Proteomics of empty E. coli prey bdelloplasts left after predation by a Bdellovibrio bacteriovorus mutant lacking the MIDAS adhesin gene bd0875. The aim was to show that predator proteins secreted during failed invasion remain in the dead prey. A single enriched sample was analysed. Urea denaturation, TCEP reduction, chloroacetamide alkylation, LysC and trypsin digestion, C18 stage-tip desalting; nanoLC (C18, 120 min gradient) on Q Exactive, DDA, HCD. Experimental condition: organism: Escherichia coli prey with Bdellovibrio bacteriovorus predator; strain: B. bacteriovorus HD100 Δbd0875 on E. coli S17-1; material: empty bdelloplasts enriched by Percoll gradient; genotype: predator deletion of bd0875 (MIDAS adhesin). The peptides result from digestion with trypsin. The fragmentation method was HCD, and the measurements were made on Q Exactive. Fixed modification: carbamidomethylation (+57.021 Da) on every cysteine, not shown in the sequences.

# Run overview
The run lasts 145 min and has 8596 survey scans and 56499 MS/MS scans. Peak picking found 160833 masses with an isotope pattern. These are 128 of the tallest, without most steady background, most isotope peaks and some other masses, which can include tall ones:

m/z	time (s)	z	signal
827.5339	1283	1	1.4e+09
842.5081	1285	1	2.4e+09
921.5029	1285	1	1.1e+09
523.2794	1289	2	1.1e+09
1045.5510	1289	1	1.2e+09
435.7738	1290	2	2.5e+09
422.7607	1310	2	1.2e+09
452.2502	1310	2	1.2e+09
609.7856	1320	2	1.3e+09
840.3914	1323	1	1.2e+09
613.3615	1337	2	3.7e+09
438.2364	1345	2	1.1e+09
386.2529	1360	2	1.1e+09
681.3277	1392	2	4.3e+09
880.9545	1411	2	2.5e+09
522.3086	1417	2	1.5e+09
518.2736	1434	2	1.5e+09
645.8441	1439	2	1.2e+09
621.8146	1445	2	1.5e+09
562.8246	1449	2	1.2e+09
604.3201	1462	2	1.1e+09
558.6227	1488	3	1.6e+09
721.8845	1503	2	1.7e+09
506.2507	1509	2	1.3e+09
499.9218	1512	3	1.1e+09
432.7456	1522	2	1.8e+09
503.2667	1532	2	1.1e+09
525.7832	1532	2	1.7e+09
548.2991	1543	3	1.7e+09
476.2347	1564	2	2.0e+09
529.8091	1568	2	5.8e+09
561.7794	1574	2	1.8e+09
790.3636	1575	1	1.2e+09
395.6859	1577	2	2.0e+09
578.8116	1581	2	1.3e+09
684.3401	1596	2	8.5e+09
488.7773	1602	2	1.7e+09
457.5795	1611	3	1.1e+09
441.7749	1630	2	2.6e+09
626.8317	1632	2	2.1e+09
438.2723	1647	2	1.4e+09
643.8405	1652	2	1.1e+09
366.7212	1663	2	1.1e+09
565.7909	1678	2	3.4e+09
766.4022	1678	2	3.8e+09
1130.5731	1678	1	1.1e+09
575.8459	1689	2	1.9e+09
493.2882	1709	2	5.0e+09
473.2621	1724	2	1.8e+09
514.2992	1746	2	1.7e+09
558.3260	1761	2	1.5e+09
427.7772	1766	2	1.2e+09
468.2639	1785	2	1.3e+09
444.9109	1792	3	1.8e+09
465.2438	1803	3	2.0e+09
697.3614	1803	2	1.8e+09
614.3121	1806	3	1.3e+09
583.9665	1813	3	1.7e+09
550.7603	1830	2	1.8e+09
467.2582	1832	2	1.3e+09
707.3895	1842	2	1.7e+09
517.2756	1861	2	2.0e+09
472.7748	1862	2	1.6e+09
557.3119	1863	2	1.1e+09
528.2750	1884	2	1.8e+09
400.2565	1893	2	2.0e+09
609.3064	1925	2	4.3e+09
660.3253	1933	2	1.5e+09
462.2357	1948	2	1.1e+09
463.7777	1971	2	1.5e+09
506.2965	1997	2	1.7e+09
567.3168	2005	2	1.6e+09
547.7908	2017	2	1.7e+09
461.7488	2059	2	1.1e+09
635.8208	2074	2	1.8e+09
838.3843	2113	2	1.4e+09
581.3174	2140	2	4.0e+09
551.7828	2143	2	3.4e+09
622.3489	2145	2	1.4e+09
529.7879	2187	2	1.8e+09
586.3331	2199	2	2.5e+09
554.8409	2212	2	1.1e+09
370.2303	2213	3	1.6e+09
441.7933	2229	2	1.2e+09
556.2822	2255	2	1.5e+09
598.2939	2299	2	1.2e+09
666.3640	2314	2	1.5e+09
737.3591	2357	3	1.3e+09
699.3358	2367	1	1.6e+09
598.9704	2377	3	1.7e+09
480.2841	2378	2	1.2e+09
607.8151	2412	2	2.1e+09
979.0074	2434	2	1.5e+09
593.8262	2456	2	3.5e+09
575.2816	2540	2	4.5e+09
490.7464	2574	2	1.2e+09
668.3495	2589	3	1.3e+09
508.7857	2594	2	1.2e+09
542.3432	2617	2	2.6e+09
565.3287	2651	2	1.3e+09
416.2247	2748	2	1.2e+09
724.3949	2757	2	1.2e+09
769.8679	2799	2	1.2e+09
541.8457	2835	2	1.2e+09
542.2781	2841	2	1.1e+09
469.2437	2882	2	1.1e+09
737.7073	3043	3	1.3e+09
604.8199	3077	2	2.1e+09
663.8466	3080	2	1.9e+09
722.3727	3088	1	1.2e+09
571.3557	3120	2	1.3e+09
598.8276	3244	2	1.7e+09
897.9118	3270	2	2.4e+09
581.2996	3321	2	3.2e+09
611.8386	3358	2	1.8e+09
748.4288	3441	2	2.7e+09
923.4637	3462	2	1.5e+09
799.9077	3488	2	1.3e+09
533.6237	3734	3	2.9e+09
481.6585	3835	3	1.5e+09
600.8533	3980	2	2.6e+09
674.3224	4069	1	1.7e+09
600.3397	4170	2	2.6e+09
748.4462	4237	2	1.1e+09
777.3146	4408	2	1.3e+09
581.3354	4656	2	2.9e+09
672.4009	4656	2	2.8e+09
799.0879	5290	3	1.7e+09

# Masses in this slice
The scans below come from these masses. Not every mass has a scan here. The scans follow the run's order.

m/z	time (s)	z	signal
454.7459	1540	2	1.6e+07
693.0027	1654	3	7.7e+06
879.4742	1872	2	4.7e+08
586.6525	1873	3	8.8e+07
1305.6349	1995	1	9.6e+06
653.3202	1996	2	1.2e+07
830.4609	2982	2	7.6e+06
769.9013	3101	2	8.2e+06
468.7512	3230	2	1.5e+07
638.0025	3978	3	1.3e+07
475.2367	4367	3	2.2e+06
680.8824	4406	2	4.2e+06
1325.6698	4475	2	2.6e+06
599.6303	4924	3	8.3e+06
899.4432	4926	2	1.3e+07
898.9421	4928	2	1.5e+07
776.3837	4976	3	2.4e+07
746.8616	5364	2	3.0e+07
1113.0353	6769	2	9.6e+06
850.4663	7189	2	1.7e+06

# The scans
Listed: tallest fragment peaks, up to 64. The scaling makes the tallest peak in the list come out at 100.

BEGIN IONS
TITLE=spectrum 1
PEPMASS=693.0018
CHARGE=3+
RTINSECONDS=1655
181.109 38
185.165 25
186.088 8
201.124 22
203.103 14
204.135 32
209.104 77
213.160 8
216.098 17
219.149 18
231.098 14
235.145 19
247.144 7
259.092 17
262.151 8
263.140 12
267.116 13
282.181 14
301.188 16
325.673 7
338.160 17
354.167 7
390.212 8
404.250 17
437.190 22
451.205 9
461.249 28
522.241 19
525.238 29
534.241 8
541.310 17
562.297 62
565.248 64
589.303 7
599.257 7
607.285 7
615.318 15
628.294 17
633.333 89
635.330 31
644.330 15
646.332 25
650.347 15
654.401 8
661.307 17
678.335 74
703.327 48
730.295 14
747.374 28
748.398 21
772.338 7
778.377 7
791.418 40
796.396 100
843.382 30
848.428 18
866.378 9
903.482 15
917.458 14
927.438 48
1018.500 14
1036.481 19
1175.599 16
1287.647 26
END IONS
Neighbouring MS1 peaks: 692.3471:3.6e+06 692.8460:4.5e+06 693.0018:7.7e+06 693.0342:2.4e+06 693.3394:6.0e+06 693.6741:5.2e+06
Proposed peptides:
1. [Carbamyl]-AANHQIIGSSQMYATAQSR (fairly confident)
Peak annotations:
186.09 b2
216.10 internal SQ
262.15 y2
390.21 y3
437.19 b4
451.21 internal ANHQ
461.25 y4
562.30 y5
565.25 b5
615.32 y6-H2O
633.33 y6
661.31 b6-NH3
678.34 b6
778.38 y7-H2O
791.42 b7
796.40 y7
917.46 b9-H2O
927.44 y8

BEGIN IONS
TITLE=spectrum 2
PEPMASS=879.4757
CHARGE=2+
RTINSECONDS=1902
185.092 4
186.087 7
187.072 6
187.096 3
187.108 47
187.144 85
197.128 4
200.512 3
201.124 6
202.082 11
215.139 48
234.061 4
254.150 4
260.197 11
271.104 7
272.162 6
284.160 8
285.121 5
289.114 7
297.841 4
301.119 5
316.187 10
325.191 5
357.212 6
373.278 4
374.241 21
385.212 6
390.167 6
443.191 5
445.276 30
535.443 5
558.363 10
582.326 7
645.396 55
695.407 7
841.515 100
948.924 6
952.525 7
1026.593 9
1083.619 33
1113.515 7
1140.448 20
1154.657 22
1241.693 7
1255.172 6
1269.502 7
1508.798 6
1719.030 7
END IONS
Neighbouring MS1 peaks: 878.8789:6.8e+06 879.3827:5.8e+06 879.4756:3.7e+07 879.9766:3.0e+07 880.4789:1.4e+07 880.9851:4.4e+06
Proposed peptides:
1. TITSNSAGGQPVSLANLK (confident)
Peak annotations:
186.09 internal GQ
187.11 internal VS
187.14 a2
197.13 b2-H2O
201.12 internal SL
202.08 internal SN
215.14 b2
254.15 internal SLA-H2O
260.20 y2
271.10 internal SNS-H2O
272.16 internal SLA
284.16 internal PVS
289.11 internal SNS
316.19 b3
357.21 y3-NH3
374.24 y3
385.21 b4-H2O
445.28 y4
558.36 y5
582.33 internal PVSLAN
645.40 y6
841.52 y8
1026.59 y10
1083.62 y11
1154.66 y12
1241.69 y13

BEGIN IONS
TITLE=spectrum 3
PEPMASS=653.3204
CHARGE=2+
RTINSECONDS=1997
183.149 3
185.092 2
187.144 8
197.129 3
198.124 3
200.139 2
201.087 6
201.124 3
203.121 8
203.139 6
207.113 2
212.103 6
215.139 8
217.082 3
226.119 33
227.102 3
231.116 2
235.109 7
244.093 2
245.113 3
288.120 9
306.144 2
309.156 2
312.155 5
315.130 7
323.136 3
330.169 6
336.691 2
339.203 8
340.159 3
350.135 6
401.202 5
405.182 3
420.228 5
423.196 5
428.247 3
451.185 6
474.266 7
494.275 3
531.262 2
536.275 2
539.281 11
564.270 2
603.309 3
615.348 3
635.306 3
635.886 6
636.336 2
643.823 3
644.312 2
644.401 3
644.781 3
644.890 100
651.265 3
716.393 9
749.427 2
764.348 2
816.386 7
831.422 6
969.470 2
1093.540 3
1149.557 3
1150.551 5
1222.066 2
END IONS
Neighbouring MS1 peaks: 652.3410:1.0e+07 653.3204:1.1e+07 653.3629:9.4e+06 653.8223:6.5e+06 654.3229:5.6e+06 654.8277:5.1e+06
Proposed peptides:
1. ITDAYAENPQIA (fairly confident)
Peak annotations:
187.14 a2
197.13 b2-H2O
203.14 y2
215.14 b2
312.16 b3-H2O
330.17 b3
401.20 b4
428.25 y4
536.28 a5
564.27 b5
635.31 b6
644.31 precursor-H2O(2+)
764.35 b7

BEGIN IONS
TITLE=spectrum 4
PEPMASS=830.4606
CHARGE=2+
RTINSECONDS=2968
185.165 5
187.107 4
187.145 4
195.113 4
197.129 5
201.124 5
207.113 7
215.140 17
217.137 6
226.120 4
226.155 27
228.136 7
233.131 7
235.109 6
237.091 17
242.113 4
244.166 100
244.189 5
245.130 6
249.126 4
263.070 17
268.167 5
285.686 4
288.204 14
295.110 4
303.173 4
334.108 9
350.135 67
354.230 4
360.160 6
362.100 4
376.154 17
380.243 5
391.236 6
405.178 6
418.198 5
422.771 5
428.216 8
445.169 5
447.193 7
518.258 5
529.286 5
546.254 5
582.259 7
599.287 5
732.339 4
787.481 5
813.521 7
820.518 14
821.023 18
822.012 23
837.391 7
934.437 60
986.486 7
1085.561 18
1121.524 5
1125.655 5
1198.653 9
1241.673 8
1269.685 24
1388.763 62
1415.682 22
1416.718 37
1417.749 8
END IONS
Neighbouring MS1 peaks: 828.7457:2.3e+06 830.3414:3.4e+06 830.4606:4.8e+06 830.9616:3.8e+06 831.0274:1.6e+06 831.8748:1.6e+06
Proposed peptides:
1. LTGTDNIRDVIAFPK (confident)
Peak annotations:
187.15 a2
197.13 b2-H2O
215.14 b2
226.16 y2-H2O
244.17 y2
391.24 y3
986.49 b9
1085.56 b10
1198.65 b11
1269.69 b12
1388.76 y12

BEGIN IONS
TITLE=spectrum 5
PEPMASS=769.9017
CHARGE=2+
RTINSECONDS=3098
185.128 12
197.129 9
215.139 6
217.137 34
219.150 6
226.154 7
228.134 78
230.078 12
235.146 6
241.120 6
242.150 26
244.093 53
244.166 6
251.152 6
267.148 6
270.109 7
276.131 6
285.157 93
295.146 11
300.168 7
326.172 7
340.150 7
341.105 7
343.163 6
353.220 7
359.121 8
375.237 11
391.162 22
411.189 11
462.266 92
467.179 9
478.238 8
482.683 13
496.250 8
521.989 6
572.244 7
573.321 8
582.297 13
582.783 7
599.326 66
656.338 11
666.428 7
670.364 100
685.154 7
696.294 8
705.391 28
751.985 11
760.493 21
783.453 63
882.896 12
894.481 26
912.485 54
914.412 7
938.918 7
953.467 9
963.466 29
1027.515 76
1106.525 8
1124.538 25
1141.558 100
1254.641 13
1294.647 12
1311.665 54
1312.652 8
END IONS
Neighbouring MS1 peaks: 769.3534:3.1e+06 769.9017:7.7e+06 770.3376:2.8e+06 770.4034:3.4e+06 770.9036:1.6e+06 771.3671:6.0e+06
Proposed peptides:
1. [Carbamyl]-ALGLNDELAHSSIR (leaning)
Peak annotations:
185.13 internal LA
228.13 b2
230.08 internal ND
267.15 b3-H2O
285.16 b3
343.16 internal LND
359.12 internal NDE
375.24 y3
462.27 y4
582.30 y5-NH3
582.78 b11(2+)
599.33 y5
656.34 y12(2+)
670.36 y6
783.45 y7
894.48 y8-H2O
912.49 y8
1027.52 y9
1124.54 y10-NH3
1141.56 y10
1254.64 y11
1294.65 y12-NH3
1311.67 y12

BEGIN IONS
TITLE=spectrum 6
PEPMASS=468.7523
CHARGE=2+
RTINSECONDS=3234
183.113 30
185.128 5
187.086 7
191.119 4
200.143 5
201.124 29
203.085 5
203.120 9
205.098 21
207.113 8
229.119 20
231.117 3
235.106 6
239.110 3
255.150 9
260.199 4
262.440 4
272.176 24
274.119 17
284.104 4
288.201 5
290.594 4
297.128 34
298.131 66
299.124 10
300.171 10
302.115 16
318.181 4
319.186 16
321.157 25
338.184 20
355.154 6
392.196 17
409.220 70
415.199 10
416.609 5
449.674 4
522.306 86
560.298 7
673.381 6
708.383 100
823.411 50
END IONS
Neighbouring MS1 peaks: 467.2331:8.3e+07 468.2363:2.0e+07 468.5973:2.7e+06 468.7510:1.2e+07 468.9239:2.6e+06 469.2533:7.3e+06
Proposed peptides:
1. LDWLAYR (confident)
Peak annotations:
185.13 internal LA
201.12 a2
229.12 b2
272.18 internal WL-CO
274.12 internal DW-CO
300.17 internal WL
302.12 internal DW
321.16 y2-NH3
338.18 y2
392.20 y3-NH3
409.22 y3
415.20 b3
522.31 y4
708.38 y5
823.41 y6

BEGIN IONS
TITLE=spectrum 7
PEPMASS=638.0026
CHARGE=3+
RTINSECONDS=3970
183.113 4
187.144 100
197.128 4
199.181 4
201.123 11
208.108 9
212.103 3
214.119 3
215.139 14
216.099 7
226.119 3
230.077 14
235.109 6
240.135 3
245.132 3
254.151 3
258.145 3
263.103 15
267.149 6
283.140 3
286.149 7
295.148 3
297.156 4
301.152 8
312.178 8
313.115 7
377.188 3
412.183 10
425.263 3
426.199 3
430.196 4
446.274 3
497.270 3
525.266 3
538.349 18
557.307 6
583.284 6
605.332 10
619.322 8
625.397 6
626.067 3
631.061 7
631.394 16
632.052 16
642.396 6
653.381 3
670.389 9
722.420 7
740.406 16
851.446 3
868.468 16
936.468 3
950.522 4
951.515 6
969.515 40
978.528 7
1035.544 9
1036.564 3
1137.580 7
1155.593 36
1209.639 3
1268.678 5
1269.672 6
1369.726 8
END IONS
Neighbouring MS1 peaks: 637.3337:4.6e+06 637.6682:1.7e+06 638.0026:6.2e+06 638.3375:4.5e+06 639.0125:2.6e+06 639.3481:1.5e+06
Proposed peptides:
1. TIDGGVTLWTQSDLLHR (confident)
Peak annotations:
183.11 internal VT-H2O
187.14 a2
197.13 b2-H2O
201.12 internal VT
214.12 internal GGV
215.14 b2
216.10 internal QS
230.08 internal DGG
240.14 internal GVT-H2O
258.15 internal GVT
312.18 y2
425.26 y3
426.20 b5-H2O
525.27 b6-H2O
538.35 y4
653.38 y5
740.41 y6
851.45 y7-NH3
868.47 y7
969.52 y8
1137.58 y9-H2O
1155.59 y9
1268.68 y10
1269.67 y10 13C
1369.73 y11

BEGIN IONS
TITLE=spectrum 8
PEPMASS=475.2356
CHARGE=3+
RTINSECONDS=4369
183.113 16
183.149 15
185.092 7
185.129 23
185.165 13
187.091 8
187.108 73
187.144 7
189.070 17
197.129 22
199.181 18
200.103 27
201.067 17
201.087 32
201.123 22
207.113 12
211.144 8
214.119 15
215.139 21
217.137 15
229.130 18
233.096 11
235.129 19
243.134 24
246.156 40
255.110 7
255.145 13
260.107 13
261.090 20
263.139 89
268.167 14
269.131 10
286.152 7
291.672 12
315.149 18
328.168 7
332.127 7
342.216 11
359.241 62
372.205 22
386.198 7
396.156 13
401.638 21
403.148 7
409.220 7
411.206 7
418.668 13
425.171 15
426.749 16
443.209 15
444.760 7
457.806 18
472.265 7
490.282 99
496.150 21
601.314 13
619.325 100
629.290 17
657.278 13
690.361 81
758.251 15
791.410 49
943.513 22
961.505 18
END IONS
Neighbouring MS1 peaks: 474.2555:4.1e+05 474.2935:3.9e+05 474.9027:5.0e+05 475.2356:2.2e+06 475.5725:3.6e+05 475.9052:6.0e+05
Proposed peptides:
1. AAGMMGLTAEMLAR via the M+1 peak (confident)
Peak annotations:
200.10 b3
229.13 y2-NH3
246.16 y2
260.11 internal AGM
332.13 internal AEM
342.22 y3-NH3
359.24 y3
490.28 y4
601.31 y5-H2O
619.33 y5
690.36 y6
791.41 y7
943.51 y9-H2O

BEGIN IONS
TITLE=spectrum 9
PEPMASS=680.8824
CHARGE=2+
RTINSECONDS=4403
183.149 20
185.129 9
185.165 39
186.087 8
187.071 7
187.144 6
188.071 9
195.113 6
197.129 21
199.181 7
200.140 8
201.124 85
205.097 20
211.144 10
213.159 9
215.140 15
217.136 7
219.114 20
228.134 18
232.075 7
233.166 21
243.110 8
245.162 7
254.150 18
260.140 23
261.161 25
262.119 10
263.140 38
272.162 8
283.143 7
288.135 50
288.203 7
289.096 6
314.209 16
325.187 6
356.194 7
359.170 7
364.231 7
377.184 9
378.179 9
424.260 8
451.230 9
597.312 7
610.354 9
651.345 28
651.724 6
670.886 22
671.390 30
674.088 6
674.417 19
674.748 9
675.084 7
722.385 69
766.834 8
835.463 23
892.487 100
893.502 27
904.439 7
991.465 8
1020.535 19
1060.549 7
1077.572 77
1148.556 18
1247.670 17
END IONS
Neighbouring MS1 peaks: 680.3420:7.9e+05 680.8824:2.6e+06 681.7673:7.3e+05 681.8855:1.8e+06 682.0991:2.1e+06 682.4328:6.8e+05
Proposed peptides:
1. IGLGQGIATVFER (confident)
Peak annotations:
228.13 internal GLG
243.11 internal GQG
254.15 internal ATV-H2O
272.16 internal ATV
356.19 internal GLGQ
451.23 y3
651.35 y5
722.39 y6
835.46 y7
892.49 y8
893.50 b10-NH3
1020.54 y9
1060.55 y10-NH3
1077.57 y10
1247.67 y12

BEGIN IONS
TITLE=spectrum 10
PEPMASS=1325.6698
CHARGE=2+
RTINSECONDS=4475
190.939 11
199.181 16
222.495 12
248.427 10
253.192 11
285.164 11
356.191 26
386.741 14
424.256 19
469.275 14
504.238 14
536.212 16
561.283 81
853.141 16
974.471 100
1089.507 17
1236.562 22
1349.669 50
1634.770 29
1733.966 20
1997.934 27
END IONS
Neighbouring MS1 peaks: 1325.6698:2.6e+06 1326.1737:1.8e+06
Proposed peptides:
1. LIGGQIAPDHGEILFDGENIPAMSR (fairly confident)
Peak annotations:
199.18 a2
356.19 internal IGGQ
469.28 b5
536.21 internal PDHGE
561.28 y5
974.47 y9
1089.51 y10
1236.56 y11
1349.67 y12
1997.93 y18

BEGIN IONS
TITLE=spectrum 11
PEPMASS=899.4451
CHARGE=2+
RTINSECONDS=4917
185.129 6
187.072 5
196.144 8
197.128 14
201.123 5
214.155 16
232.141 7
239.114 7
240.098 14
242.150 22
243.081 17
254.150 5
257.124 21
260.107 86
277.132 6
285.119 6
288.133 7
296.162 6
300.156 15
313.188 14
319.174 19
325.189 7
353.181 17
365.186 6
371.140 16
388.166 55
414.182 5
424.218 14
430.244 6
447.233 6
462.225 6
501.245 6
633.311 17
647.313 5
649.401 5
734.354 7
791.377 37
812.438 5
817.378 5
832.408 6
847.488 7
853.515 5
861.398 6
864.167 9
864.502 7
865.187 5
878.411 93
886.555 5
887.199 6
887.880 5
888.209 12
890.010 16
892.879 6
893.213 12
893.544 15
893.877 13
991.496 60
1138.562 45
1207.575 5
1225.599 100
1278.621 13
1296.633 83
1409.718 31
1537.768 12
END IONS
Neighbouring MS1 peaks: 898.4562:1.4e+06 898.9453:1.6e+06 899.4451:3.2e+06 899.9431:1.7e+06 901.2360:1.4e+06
Proposed peptides:
1. MQQLASFLSGTWQSGR via the M+1 peak (confident)
Peak annotations:
185.13 internal LA
201.12 internal LS
214.16 internal QL-CO
232.14 y2
242.15 internal QL
243.08 b2-NH3
257.12 internal QQ
260.11 b2
288.13 internal TW
313.19 internal QLA
319.17 y3
371.14 b3-NH3
388.17 b3
447.23 y4
501.25 b4
633.31 y5
734.35 y6
791.38 y7
878.41 y8
991.50 y9
1138.56 y10
1207.58 y11-H2O
1225.60 y11
1278.62 y12-H2O
1296.63 y12
1409.72 y13
1537.77 y14

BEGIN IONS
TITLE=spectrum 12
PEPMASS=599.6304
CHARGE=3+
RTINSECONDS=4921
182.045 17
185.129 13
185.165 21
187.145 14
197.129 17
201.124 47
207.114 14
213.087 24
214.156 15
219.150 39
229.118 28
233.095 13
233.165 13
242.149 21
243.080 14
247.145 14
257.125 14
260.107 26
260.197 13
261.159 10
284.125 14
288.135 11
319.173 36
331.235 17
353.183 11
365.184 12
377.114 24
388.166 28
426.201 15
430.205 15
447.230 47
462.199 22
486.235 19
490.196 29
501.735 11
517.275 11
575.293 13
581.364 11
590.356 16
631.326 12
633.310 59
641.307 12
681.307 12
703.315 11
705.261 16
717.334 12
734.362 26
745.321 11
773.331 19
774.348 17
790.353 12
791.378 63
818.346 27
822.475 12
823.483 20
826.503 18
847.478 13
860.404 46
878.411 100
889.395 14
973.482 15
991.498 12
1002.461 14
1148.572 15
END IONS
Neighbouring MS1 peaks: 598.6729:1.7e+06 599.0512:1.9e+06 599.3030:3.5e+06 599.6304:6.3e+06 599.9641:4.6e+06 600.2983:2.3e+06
Proposed peptides:
1. MQQLASFLSGTWQSGR (confident)
Peak annotations:
243.08 b2-NH3
260.11 b2
319.17 y3
388.17 b3
430.21 y4-NH3
447.23 y4
633.31 y5
641.31 b6-H2O
717.33 y6-NH3
734.36 y6
774.35 y7-NH3
791.38 y7
860.40 y8-H2O
878.41 y8
973.48 y9-H2O
991.50 y9

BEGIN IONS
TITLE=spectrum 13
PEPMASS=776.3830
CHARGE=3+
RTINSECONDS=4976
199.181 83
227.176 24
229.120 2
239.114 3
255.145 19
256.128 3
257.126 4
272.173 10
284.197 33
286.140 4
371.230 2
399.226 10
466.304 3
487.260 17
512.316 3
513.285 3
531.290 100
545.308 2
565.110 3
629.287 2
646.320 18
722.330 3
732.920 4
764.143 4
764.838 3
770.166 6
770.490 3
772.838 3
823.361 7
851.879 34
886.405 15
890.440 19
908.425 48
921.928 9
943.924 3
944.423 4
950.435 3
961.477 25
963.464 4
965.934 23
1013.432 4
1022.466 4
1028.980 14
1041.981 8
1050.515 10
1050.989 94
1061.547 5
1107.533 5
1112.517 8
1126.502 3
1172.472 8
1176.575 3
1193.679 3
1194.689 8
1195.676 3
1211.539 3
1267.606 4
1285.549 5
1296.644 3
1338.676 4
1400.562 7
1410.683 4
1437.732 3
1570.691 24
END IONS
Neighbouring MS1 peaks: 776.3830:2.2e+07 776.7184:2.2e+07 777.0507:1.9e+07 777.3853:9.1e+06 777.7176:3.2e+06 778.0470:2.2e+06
Proposed peptides: none found

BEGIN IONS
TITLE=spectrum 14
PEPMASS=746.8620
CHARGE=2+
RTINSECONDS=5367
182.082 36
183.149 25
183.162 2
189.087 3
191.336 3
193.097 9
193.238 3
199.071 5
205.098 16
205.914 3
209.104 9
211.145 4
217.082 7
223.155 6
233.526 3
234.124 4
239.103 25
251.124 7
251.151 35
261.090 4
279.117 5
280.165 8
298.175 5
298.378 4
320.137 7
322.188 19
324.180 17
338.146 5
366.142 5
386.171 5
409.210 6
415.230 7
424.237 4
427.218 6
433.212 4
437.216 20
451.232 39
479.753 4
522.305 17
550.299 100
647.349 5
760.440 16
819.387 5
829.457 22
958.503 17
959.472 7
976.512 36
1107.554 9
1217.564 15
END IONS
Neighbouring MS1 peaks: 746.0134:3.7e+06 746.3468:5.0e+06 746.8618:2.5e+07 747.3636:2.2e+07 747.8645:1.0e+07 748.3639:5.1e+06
Proposed peptides:
1. IHAEVPLSEMFGY (confident)
Peak annotations:
182.08 y1
183.15 internal PL-CO
189.09 internal SE-CO
199.07 internal SE-H2O
205.10 internal FG
209.10 internal HA
211.15 internal PL
217.08 internal SE
223.16 a2
239.10 y2
251.12 internal MF-CO
251.15 b2
261.09 internal EM
279.12 internal MF
280.17 internal PLS-H2O
298.18 internal PLS
320.14 internal HAE-H2O
322.19 b3
324.18 b6(2+)
338.15 internal HAE
386.17 y3
415.23 b8-H2O(2+)
424.24 b8(2+)
427.22 internal PLSE
437.22 internal HAEV
451.23 b4
479.75 b9-H2O(2+)
522.31 a5
550.30 b5
647.35 b6
760.44 b7
829.46 b8-H2O
958.50 b9-H2O
976.51 b9
1107.55 b10

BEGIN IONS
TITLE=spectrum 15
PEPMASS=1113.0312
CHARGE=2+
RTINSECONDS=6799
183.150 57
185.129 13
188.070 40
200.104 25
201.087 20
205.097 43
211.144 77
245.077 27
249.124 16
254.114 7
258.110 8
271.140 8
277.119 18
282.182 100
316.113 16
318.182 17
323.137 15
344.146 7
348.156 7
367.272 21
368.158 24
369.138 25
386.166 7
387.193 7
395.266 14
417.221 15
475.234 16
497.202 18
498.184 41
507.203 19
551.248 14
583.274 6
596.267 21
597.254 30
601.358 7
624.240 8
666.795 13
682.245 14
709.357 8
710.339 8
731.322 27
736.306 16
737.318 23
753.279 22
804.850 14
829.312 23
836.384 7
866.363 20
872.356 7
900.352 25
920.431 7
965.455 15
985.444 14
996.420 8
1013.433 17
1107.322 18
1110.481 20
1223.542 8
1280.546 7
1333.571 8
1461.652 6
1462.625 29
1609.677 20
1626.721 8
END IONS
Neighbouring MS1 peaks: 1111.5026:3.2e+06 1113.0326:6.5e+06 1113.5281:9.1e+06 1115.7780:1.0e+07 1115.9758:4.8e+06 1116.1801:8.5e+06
Proposed peptides:
1. QAADEVLAGQHDDEFPLAIW (fairly confident)
Peak annotations:
200.10 b2
205.10 y1
254.11 b3-NH3
258.11 internal AAD
271.14 b3
282.18 internal PLA
316.11 internal ADE
318.18 y2
344.15 internal DEV
368.16 b4-H2O
369.14 b4-NH3
386.17 b4
395.27 internal PLAI
497.20 b5-H2O
498.18 b5-NH3
596.27 b6-H2O
597.25 b6-NH3
666.80 b13-H2O(2+)
709.36 b7-H2O
710.34 b7-NH3
731.32 b14-H2O(2+)
804.85 b15-H2O(2+)
965.46 b10-H2O
1333.57 b13-NH3
1462.63 b14-NH3
1609.68 b15-NH3
1626.72 b15

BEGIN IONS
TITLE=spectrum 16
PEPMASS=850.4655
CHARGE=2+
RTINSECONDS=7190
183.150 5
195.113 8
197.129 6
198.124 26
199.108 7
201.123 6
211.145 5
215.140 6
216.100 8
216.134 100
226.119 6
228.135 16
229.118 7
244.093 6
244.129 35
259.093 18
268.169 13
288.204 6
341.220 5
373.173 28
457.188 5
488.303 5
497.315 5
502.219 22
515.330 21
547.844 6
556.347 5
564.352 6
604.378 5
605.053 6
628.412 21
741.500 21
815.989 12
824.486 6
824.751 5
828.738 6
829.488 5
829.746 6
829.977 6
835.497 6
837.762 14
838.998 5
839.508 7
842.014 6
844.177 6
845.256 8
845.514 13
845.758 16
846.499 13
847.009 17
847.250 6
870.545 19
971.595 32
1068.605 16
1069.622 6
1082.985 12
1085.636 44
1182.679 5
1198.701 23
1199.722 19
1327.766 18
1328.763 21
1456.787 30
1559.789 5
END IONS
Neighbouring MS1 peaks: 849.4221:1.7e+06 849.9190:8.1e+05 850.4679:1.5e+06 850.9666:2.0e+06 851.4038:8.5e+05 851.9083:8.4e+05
Proposed peptides:
1. [Carbamyl]-SIEELNTELLNLLR (fairly confident)
Peak annotations:
216.10 internal NT
216.13 a2
226.12 b2-H2O
228.14 internal LN
244.13 b2
259.09 internal EE
288.20 y2
341.22 internal LLN
373.17 b3
502.22 b4
515.33 y4
628.41 y5
741.50 y6
870.55 y7
971.60 y8
1068.61 y9-NH3
1085.64 y9
1198.70 y10
1327.77 y11
1328.76 y11 13C
1456.79 y12

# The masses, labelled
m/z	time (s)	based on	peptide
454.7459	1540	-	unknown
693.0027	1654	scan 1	[Carbamyl]-AANHQIIGSSQMYATAQSR
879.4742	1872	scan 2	TITSNSAGGQPVSLANLK
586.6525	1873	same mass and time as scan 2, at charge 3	TITSNSAGGQPVSLANLK
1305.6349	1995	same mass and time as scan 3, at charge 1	ITDAYAENPQIA
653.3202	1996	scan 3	ITDAYAENPQIA
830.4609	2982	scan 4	LTGTDNIRDVIAFPK
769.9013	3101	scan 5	[Carbamyl]-ALGLNDELAHSSIR (uncertain)
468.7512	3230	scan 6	LDWLAYR
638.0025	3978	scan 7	TIDGGVTLWTQSDLLHR
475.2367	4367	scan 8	AAGMMGLTAEMLAR via the M+1 peak
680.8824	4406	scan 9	IGLGQGIATVFER
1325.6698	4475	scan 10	LIGGQIAPDHGEILFDGENIPAMSR
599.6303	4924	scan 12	MQQLASFLSGTWQSGR
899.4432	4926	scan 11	MQQLASFLSGTWQSGR via the M+1 peak
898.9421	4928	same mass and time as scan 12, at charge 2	MQQLASFLSGTWQSGR
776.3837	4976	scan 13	unknown
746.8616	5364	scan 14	IHAEVPLSEMFGY
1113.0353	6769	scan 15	QAADEVLAGQHDDEFPLAIW
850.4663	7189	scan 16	[Carbamyl]-SIEELNTELLNLLR